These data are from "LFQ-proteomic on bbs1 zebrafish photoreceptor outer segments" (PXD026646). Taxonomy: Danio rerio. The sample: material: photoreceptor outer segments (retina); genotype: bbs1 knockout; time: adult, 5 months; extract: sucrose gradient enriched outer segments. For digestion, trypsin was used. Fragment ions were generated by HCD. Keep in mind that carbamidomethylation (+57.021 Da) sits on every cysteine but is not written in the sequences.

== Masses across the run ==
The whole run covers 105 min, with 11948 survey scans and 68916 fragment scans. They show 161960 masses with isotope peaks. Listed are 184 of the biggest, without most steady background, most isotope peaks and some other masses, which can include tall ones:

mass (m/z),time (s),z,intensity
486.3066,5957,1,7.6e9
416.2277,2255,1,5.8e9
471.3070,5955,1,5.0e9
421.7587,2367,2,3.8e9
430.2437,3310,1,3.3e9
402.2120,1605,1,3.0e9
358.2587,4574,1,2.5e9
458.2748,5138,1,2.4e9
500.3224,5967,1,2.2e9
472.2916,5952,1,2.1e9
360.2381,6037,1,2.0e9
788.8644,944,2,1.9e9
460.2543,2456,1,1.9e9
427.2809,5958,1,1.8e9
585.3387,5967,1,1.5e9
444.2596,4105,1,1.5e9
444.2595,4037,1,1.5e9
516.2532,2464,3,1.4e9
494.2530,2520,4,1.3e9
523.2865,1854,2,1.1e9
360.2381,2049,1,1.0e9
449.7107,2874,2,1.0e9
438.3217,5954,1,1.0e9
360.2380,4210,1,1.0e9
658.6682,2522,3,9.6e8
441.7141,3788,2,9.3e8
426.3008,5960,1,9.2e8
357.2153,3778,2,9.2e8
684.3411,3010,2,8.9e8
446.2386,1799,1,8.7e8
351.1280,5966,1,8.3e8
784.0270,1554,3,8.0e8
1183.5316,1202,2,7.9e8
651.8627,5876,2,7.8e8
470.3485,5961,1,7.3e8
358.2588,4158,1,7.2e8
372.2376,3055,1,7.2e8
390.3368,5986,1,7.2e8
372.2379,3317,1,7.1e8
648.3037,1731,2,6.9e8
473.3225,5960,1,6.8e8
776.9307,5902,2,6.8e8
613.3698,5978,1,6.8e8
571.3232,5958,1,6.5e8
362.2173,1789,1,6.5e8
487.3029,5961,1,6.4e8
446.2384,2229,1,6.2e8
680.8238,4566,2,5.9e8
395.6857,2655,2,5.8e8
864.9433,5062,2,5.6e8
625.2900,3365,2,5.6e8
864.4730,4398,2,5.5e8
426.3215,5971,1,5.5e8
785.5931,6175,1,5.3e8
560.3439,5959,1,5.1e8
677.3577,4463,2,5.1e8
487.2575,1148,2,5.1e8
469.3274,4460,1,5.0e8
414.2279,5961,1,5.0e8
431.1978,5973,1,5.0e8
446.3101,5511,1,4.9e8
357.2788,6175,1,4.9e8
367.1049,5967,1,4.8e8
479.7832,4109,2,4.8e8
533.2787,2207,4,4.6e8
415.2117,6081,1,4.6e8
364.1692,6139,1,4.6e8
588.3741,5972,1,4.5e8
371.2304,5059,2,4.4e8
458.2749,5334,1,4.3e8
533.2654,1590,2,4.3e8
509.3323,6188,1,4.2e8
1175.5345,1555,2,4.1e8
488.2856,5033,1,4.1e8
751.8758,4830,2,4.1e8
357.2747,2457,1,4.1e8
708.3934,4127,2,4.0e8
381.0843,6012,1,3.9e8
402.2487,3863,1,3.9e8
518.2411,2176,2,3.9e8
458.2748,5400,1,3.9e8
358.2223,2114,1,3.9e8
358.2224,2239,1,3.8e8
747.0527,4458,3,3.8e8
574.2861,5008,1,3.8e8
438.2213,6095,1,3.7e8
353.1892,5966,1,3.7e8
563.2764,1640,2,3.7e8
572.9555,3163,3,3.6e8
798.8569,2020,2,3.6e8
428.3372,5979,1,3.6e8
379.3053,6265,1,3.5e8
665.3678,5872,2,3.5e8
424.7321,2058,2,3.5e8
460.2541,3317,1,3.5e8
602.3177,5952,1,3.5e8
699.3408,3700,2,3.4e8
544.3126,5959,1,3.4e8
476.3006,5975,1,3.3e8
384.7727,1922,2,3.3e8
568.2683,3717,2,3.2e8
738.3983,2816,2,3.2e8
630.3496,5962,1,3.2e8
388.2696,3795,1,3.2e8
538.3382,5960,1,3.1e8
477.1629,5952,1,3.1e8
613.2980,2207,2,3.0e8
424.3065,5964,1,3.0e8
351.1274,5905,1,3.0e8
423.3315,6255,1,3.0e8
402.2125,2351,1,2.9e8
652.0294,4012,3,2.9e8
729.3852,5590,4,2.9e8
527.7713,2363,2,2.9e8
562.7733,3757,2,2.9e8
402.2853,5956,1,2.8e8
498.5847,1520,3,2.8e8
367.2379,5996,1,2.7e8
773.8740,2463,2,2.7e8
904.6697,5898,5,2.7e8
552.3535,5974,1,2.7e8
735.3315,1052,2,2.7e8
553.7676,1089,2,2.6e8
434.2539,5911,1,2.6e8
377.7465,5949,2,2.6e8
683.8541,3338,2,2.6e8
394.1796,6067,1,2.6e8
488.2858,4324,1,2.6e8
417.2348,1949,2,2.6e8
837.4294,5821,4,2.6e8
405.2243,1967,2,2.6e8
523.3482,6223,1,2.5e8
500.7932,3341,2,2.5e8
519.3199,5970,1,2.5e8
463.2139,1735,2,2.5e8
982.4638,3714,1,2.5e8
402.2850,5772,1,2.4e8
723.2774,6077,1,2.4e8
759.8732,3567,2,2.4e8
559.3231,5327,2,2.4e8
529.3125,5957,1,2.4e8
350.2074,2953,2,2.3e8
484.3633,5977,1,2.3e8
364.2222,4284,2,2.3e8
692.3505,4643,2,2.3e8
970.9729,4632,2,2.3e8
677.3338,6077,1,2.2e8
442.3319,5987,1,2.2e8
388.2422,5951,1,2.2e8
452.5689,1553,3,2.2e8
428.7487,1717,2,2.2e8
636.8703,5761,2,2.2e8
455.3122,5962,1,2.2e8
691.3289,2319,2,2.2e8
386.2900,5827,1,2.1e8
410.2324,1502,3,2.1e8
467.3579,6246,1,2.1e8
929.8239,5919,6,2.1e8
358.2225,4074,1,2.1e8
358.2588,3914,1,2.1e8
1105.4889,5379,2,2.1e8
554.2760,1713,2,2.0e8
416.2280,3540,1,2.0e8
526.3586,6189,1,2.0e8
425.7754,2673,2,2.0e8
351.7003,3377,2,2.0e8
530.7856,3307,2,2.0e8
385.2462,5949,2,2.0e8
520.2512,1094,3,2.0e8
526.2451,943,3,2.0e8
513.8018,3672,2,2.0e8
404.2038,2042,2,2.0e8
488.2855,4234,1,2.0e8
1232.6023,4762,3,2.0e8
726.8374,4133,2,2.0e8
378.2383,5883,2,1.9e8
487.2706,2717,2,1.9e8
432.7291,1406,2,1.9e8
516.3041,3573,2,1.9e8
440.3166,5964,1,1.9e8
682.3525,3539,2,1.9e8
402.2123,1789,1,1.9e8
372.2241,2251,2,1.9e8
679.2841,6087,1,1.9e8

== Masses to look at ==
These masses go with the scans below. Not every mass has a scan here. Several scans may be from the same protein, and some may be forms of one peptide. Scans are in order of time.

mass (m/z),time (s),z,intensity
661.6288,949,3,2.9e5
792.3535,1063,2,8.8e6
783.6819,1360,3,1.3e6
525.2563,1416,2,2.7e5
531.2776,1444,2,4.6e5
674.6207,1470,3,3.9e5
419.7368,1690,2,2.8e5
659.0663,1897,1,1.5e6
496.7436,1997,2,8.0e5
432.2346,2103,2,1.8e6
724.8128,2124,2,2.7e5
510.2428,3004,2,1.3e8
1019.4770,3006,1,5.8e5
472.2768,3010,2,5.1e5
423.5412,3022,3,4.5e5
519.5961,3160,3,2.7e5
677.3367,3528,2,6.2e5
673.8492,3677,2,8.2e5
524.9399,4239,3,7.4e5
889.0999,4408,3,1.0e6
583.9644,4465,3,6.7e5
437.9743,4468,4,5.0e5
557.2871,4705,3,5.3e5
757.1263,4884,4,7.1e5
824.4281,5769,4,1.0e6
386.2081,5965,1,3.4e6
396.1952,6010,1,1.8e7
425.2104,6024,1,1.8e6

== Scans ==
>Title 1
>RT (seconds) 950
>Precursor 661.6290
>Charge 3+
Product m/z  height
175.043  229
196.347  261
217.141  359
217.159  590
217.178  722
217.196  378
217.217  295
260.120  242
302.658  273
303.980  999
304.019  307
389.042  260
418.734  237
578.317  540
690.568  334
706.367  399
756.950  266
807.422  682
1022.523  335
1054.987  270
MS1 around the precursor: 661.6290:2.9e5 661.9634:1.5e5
Proposed peptide: PASGANGDGSM[+15.9949]SQTQSGSTVK (60%)
Source protein: Protease 1 (P15636, Achromobacter lyticus), a common contaminant, if the peptide is right
Peak identities: [(578.317, "y6"), (706.367, "y7"), (807.422, "y8"), (1022.523, "y10")]

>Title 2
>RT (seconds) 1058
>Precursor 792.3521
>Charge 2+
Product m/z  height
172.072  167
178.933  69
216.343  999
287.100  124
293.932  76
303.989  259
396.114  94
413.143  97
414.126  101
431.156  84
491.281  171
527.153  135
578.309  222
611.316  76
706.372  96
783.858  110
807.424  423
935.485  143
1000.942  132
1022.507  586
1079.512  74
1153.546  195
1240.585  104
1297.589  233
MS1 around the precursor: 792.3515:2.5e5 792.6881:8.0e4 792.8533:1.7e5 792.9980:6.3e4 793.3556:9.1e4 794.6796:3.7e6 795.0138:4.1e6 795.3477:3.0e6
Proposed peptide: NGDGSMSQTQSGSTVK (99%)
Source protein: Protease 1 (P15636, Achromobacter lyticus), a common contaminant
Peak identities: [(172.072, "b2"), (287.100, "b3"), (413.143, "b5-H2O"), (414.126, "b5-NH3"), (431.156, "b5"), (491.281, "y5"), (578.309, "y6"), (706.372, "y7"), (807.424, "y8"), (935.485, "y9"), (1022.507, "y10"), (1153.546, "y11"), (1240.585, "y12"), (1297.589, "y13")]

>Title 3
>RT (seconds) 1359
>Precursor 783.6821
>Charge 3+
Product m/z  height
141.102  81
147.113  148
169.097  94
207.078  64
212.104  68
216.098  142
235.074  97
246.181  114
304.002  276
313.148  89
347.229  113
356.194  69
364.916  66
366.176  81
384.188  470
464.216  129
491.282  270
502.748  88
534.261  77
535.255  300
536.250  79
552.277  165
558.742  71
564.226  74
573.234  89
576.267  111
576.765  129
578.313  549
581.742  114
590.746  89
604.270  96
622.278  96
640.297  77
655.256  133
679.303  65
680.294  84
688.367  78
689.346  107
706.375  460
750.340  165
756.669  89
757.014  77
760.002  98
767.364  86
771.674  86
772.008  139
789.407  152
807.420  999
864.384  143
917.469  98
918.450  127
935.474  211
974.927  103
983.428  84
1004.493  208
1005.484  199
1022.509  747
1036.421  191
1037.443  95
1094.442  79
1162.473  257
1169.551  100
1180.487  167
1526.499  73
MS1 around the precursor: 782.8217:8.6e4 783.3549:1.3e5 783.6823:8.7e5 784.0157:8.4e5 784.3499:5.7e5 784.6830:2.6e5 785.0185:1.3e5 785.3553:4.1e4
Proposed peptide: no reliable match

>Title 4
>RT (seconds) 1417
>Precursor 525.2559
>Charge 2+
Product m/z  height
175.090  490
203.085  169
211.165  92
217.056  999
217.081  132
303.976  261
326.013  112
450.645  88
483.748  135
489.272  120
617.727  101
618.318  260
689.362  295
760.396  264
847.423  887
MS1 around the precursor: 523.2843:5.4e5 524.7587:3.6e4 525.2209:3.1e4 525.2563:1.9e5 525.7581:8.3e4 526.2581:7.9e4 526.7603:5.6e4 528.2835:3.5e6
Proposed peptide: AMSAAENVTR (99%)
Source protein: Receptor expression-enhancing protein 6 (reep6, Q66IF1)
Peak identities: [(175.090, "a2"), (203.085, "b2"), (489.272, "y4"), (618.318, "y5"), (689.362, "y6"), (760.396, "y7"), (847.423, "y8")]

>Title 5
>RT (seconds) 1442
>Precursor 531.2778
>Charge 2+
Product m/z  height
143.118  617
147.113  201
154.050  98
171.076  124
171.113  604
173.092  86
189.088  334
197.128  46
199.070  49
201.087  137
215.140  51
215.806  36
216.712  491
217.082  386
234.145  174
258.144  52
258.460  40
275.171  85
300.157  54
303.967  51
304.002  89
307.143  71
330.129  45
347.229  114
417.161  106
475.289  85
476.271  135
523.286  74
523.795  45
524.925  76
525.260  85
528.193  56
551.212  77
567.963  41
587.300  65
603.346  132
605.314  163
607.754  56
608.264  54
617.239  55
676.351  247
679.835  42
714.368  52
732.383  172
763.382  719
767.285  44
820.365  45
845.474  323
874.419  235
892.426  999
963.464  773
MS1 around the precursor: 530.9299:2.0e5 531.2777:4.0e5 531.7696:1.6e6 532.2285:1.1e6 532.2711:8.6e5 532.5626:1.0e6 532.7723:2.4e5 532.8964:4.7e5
Proposed peptide: SELEQTVQK (99%)
Source protein: Fatty acid synthase (fasn, A0AC58GYB1)
Peak identities: [(147.113, "y1"), (189.088, "a2"), (199.070, "b2-H2O"), (217.082, "b2"), (258.144, "y2-NH3"), (275.171, "y2"), (475.289, "y4"), (603.346, "y5"), (732.383, "y6"), (845.474, "y7")]
Looks chimeric with: VAESAEELSK, charge 2, m/z 531.77; its peaks: b2 171.113, y2 234.145, b3 300.157, y3 347.229, y4 476.271, y5 605.314, y6 676.351, y7 763.382, y8 892.426, y9 963.464

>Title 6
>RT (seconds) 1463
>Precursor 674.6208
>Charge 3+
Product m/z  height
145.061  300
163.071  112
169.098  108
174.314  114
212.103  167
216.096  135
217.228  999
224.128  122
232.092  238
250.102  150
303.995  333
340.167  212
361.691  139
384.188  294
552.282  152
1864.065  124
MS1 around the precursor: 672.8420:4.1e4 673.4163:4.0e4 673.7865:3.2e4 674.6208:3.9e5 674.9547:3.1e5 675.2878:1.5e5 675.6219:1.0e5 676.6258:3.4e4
Proposed peptide: APNTPASGANGDGSMSQTQSGS (60%)
Source protein: Protease 1 (P15636, Achromobacter lyticus), a common contaminant, if the peptide is right
Peak identities: [(145.061, "y2-H2O"), (163.071, "y2"), (169.098, "b2"), (232.092, "y3-H2O"), (250.102, "y3"), (384.188, "b4"), (552.282, "b6")]

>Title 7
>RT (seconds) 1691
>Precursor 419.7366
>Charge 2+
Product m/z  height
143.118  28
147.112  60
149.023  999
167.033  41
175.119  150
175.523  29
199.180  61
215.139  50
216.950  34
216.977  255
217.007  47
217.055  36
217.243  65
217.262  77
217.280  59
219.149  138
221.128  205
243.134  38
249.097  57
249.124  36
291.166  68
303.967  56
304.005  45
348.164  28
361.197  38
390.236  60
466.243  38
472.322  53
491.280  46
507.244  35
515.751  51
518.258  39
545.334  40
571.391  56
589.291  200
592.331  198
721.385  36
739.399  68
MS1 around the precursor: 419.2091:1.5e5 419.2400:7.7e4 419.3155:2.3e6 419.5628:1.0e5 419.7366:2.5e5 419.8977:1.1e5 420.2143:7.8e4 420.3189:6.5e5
Proposed peptide: VFTTVGSK (99%)
Source protein: Fatty acid synthase (fasn, A0AC58GYB1)
Peak identities: [(147.112, "y1"), (219.149, "a2"), (291.166, "y3"), (361.197, "y7-H2O^2"), (390.236, "y4"), (491.280, "y5"), (592.331, "y6"), (721.385, "y7-H2O"), (739.399, "y7")]

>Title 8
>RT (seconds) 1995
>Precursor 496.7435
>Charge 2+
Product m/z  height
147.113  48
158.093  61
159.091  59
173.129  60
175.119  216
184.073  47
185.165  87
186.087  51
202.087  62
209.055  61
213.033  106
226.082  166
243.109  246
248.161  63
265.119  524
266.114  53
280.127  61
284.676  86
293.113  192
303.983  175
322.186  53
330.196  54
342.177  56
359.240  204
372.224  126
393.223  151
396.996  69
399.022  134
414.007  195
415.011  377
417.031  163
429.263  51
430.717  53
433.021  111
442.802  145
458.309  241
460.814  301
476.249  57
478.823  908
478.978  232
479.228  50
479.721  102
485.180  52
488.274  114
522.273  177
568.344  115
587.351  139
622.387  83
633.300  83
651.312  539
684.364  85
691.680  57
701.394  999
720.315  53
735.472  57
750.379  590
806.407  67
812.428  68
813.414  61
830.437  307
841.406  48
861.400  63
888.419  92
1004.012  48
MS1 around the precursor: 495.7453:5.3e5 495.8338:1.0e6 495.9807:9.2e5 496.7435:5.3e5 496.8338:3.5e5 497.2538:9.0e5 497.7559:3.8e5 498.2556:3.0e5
Proposed peptide: NQVEEAFR (99%)
Source protein: Fatty acid synthase (fasn, A0AC58GYB1)
Peak identities: [(158.093, "y1-NH3"), (175.119, "y1"), (226.082, "b2-NH3"), (243.109, "b2"), (322.186, "y2"), (342.177, "b3"), (393.223, "y3"), (430.717, "y7-H2O^2"), (522.273, "y4"), (633.300, "y5-H2O"), (651.312, "y5"), (750.379, "y6"), (861.400, "y7-NH3")]
Looks chimeric with: YENEVALR, charge 2, m/z 497.25; its peaks: b2 293.113, y3 359.240, y4 458.309, y5 587.351, y6 701.394, y7 830.437

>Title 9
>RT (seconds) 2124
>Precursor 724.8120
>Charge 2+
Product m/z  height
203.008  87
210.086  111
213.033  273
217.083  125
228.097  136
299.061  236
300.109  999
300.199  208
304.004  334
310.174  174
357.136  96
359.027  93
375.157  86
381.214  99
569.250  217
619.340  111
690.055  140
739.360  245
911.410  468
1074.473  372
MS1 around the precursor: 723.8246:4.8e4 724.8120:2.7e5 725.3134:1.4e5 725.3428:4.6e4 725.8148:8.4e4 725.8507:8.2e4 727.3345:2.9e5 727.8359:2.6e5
Proposed peptide: ASSEYGDGLGSDYK (90%)
Source protein: Fatty acid synthase (fasn, A0AC58GYB1)
Peak identities: [(228.097, "b3-H2O"), (310.174, "y2"), (357.136, "b4-H2O"), (375.157, "b4"), (569.250, "y5"), (739.360, "y7"), (911.410, "y9"), (1074.473, "y10")]

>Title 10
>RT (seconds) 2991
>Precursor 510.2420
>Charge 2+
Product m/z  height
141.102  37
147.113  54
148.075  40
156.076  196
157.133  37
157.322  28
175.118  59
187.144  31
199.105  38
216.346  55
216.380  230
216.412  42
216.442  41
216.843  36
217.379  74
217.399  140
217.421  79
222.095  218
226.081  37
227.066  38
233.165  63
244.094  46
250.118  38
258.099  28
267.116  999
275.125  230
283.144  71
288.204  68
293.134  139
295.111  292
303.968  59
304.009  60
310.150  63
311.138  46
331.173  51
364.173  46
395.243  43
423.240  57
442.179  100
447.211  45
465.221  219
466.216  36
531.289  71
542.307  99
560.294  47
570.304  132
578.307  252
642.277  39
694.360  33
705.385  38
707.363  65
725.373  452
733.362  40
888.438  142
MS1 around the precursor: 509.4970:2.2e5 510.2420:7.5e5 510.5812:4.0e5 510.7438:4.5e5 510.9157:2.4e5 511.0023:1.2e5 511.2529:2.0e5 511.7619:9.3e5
Proposed peptide: MYFLTAHH (99%)
Source protein: Protease 1 (P15636, Achromobacter lyticus), a common contaminant
Peak identities: [(156.076, "y1"), (267.116, "a2"), (275.125, "y2-H2O"), (283.144, "int(YF-CO)"), (293.134, "y2"), (295.111, "b2"), (310.150, "int(TAH)"), (311.138, "int(YF)"), (364.173, "y3"), (442.179, "b3"), (447.211, "y4-H2O"), (465.221, "y4"), (560.294, "y5-H2O"), (578.307, "y5"), (707.363, "y6-H2O"), (725.373, "y6"), (888.438, "y7")]

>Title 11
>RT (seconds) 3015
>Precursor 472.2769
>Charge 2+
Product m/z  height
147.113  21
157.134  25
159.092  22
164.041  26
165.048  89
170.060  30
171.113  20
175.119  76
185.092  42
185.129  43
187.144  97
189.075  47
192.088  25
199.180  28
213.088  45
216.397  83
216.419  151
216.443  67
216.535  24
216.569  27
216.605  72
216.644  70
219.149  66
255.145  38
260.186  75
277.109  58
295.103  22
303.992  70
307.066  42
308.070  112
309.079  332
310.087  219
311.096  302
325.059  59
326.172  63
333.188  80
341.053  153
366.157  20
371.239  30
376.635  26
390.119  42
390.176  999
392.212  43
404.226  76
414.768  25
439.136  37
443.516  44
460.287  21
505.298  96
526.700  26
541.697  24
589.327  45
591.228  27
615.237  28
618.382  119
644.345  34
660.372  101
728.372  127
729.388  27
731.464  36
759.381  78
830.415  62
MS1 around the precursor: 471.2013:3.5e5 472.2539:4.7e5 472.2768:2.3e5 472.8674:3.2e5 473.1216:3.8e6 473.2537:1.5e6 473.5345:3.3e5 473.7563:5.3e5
Proposed peptide: DPLLIGSTK (90%)
Source protein: Fatty acid synthase (fasn, A0AC58GYB1)
Peak identities: [(147.113, "y1"), (185.092, "a2"), (213.088, "b2"), (326.172, "b3"), (392.212, "y4"), (414.768, "y8^2"), (505.298, "y5"), (618.382, "y6"), (731.464, "y7")]

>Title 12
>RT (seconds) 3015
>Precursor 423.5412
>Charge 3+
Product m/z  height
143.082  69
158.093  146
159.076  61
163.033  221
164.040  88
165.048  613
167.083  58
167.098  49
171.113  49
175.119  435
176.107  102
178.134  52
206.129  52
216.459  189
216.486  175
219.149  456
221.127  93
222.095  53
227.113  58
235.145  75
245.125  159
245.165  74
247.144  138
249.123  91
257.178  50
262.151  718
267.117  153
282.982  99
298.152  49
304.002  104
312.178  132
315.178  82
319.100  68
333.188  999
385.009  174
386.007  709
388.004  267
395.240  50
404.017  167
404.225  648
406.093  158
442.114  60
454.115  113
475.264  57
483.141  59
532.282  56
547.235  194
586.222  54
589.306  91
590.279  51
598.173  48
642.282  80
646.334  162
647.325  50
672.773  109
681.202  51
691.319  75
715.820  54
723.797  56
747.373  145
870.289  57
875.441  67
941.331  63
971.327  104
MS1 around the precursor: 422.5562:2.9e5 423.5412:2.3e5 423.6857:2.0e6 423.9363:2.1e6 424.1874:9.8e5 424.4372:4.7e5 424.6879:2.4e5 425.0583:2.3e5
Proposed peptide: FTSWTGGGAAASR (90%)
Source protein: Protease 1 (P15636, Achromobacter lyticus), a common contaminant
Peak identities: [(158.093, "y1-NH3"), (167.098, "y3^2"), (175.119, "y1"), (221.127, "a2"), (245.125, "y2-NH3"), (249.123, "b2"), (262.151, "y2"), (315.178, "y3-H2O"), (333.188, "y3"), (404.225, "y4"), (475.264, "y5"), (532.282, "y6"), (589.306, "y7"), (646.334, "y8"), (747.373, "y9")]

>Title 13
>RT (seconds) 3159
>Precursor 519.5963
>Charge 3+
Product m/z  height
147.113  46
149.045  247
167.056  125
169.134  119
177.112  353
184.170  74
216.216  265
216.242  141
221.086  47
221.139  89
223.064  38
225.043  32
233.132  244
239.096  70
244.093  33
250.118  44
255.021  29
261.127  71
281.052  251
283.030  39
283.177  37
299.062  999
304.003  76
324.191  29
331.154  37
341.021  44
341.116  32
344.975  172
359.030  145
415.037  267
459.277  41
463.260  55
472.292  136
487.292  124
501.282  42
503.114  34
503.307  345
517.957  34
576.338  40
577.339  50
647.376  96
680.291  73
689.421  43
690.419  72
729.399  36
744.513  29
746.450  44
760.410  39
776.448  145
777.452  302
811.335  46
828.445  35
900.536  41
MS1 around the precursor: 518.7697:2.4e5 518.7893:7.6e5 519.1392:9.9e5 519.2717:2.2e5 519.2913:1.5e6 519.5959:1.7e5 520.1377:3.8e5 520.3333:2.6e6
Proposed peptide: HEAAVDGMVSNISVK (90%)
Source protein: Receptor expression-enhancing protein 6 (reep6, Q66IF1)
Peak identities: [(147.113, "y1"), (324.191, "y6^2"), (647.376, "y6"), (680.291, "b7"), (746.450, "y7"), (811.335, "b8")]

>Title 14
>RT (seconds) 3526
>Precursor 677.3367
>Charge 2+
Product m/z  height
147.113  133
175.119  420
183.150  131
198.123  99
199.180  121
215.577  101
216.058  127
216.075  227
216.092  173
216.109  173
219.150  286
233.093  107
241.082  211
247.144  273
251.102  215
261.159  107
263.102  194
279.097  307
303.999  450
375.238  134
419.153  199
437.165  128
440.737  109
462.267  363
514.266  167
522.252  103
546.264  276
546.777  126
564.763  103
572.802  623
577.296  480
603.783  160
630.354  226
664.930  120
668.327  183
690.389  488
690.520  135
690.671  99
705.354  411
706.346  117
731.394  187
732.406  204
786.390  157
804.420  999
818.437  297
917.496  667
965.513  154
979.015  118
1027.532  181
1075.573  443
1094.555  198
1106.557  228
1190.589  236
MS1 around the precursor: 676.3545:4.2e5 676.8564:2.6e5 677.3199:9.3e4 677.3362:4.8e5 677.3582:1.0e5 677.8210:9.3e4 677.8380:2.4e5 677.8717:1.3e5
Proposed peptide: YDGTINLDSVTR (99%)
Source protein: Fatty acid synthase (fasn, A0AC58GYB1)
Peak identities: [(175.119, "y1"), (251.102, "a2"), (279.097, "b2"), (375.238, "y3"), (419.153, "b4-H2O"), (437.165, "b4"), (462.267, "y4"), (577.296, "y5"), (668.327, "precursor-H2O^2"), (804.420, "y7"), (917.496, "y8"), (1075.573, "y10"), (1190.589, "y11")]

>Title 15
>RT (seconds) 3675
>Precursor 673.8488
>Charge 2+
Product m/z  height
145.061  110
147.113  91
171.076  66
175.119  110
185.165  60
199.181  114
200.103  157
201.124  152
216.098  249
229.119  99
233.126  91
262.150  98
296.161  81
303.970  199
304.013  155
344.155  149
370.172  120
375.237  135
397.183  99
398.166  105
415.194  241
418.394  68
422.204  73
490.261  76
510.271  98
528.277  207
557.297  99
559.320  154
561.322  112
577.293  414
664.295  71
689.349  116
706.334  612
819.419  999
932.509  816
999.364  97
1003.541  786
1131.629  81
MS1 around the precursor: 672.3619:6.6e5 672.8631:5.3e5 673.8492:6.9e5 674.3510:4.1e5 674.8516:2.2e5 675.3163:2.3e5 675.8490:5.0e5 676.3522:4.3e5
Proposed peptide: SGAQALLESDLSR (99%)
Source protein: Fatty acid synthase (fasn, A0AC58GYB1)
Peak identities: [(145.061, "b2"), (175.119, "y1"), (200.103, "int(AQ)"), (201.124, "int(LS)"), (216.098, "b3"), (229.119, "int(DL)"), (262.150, "y2"), (344.155, "b4"), (375.237, "y3"), (397.183, "b5-H2O"), (398.166, "b5-NH3"), (415.194, "b5"), (490.261, "y4"), (510.271, "b6-H2O"), (528.277, "b6"), (557.297, "y10-H2O^2"), (577.293, "y5"), (706.334, "y6"), (819.419, "y7"), (932.509, "y8"), (1003.541, "y9")]

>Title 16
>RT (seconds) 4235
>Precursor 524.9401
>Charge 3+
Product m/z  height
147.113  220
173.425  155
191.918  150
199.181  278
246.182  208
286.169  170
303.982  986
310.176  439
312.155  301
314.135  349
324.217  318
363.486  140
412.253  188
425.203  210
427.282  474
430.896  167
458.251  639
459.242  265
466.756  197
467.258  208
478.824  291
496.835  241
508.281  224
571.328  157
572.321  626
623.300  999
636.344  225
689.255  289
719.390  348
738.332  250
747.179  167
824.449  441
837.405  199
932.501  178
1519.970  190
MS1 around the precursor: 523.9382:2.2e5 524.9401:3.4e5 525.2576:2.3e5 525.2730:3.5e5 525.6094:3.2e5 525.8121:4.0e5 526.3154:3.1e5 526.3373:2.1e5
Proposed peptide: QPIHIFVDPTDYK (99%)
Source protein: Fatty acid synthase (fasn, A0AC58GYB1)
Peak identities: [(147.113, "y1"), (286.169, "b5-H2O^2"), (310.176, "y2"), (312.155, "y5^2"), (314.135, "int(DPT)"), (425.203, "y3"), (458.251, "b4-H2O"), (466.756, "b8-H2O^2"), (467.258, "b8-H2O^2 isotope"), (571.328, "b5-H2O"), (572.321, "b5-NH3"), (623.300, "y5"), (719.390, "b6-NH3"), (738.332, "y6"), (837.405, "y7"), (932.501, "b8-H2O")]

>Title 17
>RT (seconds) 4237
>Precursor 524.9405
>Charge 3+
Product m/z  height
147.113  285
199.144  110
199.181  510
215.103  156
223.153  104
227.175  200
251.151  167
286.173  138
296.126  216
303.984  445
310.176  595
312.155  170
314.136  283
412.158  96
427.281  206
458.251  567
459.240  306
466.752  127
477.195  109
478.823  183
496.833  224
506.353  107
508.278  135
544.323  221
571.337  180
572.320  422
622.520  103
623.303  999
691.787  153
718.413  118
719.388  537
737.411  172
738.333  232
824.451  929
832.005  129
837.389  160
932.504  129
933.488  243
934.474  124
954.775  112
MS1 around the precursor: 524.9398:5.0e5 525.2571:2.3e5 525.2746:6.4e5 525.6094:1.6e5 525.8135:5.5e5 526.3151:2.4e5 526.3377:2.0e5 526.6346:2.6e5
Same precursor as scan 16 and at about the same time. The peaks in common include that scan's y1, y2, y5, y5^2 and y6.
Proposed peptide: QPIHIFVDPTDYK (90%)
Source protein: Fatty acid synthase (fasn, A0AC58GYB1)
Peak identities: [(147.113, "y1"), (215.103, "int(VD)"), (223.153, "int(IH-CO)"), (251.151, "int(IH)"), (286.173, "b5-H2O^2"), (296.126, "int(DPT-H2O)"), (310.176, "y2"), (312.155, "y5^2"), (314.136, "int(DPT)"), (458.251, "b4-H2O"), (459.240, "b4-NH3"), (466.752, "b8-H2O^2"), (477.195, "int(PTDY)"), (571.337, "b5-H2O"), (572.320, "b5-NH3"), (623.303, "y5"), (719.388, "b6-NH3"), (738.333, "y6"), (932.504, "b8-H2O"), (933.488, "b8-NH3")]

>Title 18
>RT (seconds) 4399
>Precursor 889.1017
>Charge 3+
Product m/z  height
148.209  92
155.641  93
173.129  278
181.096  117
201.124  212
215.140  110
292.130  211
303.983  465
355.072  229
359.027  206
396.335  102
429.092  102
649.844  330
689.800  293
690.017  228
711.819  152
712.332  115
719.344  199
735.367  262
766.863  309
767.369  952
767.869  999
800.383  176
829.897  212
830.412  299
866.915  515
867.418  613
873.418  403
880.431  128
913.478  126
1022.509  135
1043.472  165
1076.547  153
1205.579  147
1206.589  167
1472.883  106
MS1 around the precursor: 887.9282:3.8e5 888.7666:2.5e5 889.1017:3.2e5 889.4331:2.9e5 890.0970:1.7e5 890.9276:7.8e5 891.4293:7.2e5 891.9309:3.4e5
Proposed peptide: SLYQEANISPEQVEYIEAHGTGTK picked at isotope +1 (90%)
Source protein: Fatty acid synthase (fasn, A0AC58GYB1)
Peak identities: [(173.129, "a2"), (201.124, "b2"), (800.383, "y8"), (829.897, "y15^2"), (873.418, "y16^2"), (913.478, "y9"), (1022.509, "y19^2"), (1076.547, "y10"), (1205.579, "y11"), (1206.589, "y11 isotope")]

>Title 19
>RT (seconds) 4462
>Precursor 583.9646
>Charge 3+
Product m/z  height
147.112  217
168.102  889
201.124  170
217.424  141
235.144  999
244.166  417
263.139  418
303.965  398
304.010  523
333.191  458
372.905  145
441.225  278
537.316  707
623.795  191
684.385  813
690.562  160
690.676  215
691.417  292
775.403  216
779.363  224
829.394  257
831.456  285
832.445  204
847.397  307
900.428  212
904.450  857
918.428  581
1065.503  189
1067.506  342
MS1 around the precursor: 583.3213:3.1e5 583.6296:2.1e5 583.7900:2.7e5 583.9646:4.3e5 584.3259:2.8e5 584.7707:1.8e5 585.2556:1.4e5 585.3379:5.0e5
Proposed peptide: EIDRFDAAFFGVHPK picked at isotope +1 (90%)
Source protein: Fatty acid synthase (fasn, A0AC58GYB1)
Peak identities: [(147.112, "y1"), (244.166, "y2"), (441.225, "int(FGVH)"), (537.316, "y5"), (684.385, "y6"), (829.394, "b7-H2O"), (831.456, "y7"), (847.397, "b7"), (900.428, "b8-H2O"), (918.428, "b8"), (1065.503, "b9")]

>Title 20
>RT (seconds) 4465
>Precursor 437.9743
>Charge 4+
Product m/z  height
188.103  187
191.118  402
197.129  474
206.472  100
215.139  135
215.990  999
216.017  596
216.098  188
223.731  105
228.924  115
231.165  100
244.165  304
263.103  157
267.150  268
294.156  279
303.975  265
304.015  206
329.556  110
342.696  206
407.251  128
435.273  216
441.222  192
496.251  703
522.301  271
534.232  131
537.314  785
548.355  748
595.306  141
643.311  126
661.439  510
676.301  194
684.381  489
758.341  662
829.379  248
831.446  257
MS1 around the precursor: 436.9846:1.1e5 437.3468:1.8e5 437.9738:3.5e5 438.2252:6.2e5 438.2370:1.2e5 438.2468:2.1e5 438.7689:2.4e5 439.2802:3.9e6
Proposed peptide: EIDRFDAAFFGVHPK (90%)
Source protein: Fatty acid synthase (fasn, A0AC58GYB1)
Peak identities: [(191.118, "y3^2"), (215.139, "a2"), (244.165, "y2"), (294.156, "int(GVH)"), (342.696, "y6^2"), (441.222, "int(FGVH)"), (496.251, "b4-H2O"), (534.232, "int(DRFD)"), (537.314, "y5"), (643.311, "b5-H2O"), (684.381, "y6"), (758.341, "b6-H2O"), (829.379, "b7-H2O"), (831.446, "y7")]

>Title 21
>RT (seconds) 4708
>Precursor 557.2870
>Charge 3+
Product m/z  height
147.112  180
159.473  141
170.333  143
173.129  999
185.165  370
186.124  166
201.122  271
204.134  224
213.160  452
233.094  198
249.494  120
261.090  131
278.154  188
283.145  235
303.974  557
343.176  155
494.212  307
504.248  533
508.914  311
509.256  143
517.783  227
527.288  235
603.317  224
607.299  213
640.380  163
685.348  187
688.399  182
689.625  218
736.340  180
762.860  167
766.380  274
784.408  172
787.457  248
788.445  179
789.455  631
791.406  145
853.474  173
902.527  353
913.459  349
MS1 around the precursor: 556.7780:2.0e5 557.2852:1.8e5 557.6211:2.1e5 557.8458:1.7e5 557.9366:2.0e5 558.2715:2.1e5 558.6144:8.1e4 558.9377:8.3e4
Proposed peptide: GHANNLEFFLSHVGK (99%)
Source protein: Fatty acid synthase (fasn, A0AC58GYB1)
Peak identities: [(147.112, "y1"), (186.124, "y2-H2O"), (204.134, "y2"), (494.212, "b5"), (527.288, "y5"), (607.299, "b6"), (640.380, "y6"), (736.340, "b7"), (787.457, "y7")]

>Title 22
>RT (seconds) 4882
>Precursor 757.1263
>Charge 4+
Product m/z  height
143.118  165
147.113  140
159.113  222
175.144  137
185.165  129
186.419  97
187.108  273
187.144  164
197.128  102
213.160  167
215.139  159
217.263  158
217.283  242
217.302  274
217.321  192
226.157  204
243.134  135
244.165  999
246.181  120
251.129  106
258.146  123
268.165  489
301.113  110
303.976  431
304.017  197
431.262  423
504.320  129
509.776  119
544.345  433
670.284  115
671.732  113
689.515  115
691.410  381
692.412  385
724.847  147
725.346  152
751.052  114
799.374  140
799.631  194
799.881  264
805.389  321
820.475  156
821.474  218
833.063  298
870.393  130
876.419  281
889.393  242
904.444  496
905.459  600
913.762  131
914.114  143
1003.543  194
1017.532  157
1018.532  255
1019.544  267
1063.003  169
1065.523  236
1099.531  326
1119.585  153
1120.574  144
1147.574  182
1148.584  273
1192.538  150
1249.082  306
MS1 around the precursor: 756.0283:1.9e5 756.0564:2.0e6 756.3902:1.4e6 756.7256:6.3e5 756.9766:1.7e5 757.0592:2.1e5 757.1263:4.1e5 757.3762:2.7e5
Proposed peptide: VSVLEDSGLDAFHAELNKPITADNEDPK picked at isotope +1 (90%)
Source protein: Fatty acid synthase (fasn, A0AC58GYB1)
Peak identities: [(147.113, "y1"), (159.113, "a2"), (187.108, "b2"), (226.157, "y2-H2O"), (244.165, "y2"), (258.146, "int(SGL)"), (268.165, "b3-H2O"), (301.113, "int(ADN)"), (833.063, "y23^3"), (889.393, "y8"), (913.762, "y25^3"), (1063.003, "y19^2"), (1099.531, "y10"), (1249.082, "y23^2")]

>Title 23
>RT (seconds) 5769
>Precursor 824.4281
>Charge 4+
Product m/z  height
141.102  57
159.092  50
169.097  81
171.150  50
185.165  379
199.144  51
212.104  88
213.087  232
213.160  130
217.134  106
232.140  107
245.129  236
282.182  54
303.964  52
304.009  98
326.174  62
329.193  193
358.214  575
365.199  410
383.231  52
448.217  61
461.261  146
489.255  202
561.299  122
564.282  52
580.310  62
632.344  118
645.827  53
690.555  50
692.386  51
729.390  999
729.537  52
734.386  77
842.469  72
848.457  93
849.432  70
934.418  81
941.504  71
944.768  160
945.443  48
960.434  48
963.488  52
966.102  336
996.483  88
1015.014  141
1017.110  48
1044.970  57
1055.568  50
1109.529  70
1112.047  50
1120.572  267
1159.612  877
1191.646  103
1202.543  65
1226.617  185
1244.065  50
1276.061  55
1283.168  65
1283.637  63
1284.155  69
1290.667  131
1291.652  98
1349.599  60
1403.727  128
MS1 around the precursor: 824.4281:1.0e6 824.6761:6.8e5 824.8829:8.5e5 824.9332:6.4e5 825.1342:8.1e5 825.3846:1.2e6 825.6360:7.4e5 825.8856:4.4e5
Proposed peptide: VVLSLEHGVWAPNVHFNEPNPDIPALTDGR picked at isotope +1 (90%)
Source protein: Fatty acid synthase (fasn, A0AC58GYB1)
Peak identities: [(159.092, "immonium W"), (171.150, "a2"), (199.144, "b2"), (232.140, "y2"), (282.182, "int(IPA)"), (326.174, "int(PDI)"), (365.199, "y7^2"), (383.231, "int(PALT)"), (448.217, "y4"), (561.299, "y5"), (632.344, "y6"), (729.390, "y7"), (842.469, "y8"), (941.504, "b17-H2O^2"), (1015.014, "b18^2"), (1112.047, "b20-NH3^2"), (1120.572, "b20^2"), (1191.646, "b11"), (1226.617, "b22^2"), (1283.168, "b23^2")]

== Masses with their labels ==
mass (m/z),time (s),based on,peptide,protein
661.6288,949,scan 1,PASGANGDGSM[+15.9949]SQTQSGSTVK (uncertain),"Protease 1 (P15636) of Achromobacter lyticus, a contaminant, if the peptide is right"
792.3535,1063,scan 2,NGDGSMSQTQSGSTVK,"Protease 1 (P15636) of Achromobacter lyticus, a contaminant"
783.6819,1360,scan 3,unknown,-
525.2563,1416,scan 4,AMSAAENVTR,reep6
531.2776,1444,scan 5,SELEQTVQK,fasn
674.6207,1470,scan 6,APNTPASGANGDGSMSQTQSGS (uncertain),"Protease 1 (P15636) of Achromobacter lyticus, a contaminant, if the peptide is right"
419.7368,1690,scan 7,VFTTVGSK,fasn
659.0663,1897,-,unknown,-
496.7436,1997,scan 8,NQVEEAFR,fasn
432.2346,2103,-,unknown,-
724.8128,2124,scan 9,ASSEYGDGLGSDYK,fasn
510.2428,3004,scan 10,MYFLTAHH,"Protease 1 (P15636) of Achromobacter lyticus, a contaminant"
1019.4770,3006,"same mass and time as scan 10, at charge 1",MYFLTAHH,"Protease 1 (P15636) of Achromobacter lyticus, a contaminant"
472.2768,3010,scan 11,DPLLIGSTK,fasn
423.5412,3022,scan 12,FTSWTGGGAAASR,"Protease 1 (P15636) of Achromobacter lyticus, a contaminant"
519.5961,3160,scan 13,HEAAVDGMVSNISVK,reep6
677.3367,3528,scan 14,YDGTINLDSVTR,fasn
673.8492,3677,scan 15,SGAQALLESDLSR,fasn
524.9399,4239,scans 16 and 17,QPIHIFVDPTDYK,fasn
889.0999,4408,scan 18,SLYQEANISPEQVEYIEAHGTGTK picked at isotope +1,fasn
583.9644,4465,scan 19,EIDRFDAAFFGVHPK picked at isotope +1,fasn
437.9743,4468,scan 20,EIDRFDAAFFGVHPK,fasn
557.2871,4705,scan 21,GHANNLEFFLSHVGK,fasn
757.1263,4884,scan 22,VSVLEDSGLDAFHAELNKPITADNEDPK picked at isotope +1,fasn
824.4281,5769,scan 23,VVLSLEHGVWAPNVHFNEPNPDIPALTDGR picked at isotope +1,fasn
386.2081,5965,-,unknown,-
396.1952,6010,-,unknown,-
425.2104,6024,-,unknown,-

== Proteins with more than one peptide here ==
- Scans 2, 10 and 12: 3 peptides of Protease 1 (P15636, Achromobacter lyticus), a common contaminant. These scans cover residues 255-262, 296-311 and 436-448 of its 653 residues. Scans 1 and 6 may belong here too.
- Scans 4 and 13: 2 peptides of Receptor expression-enhancing protein 6 (reep6, Q66IF1). These scans cover residues 151-175 of its 208 residues.
- Scans 5, 7, 8, 9, 11, 14, 15, 16, 17, 18, 19, 20, 21, 22 and 23: 13 peptides of Fatty acid synthase (fasn, A0AC58GYB1). These scans cover residues 56-70, 275-298, 318-326, 344-373, 788-802, 959-986, 1203-1211, 1419-1431, 1701-1708, 1840-1847, 2002-2013, 2212-2224 and 2450-2463 of its 2511 residues.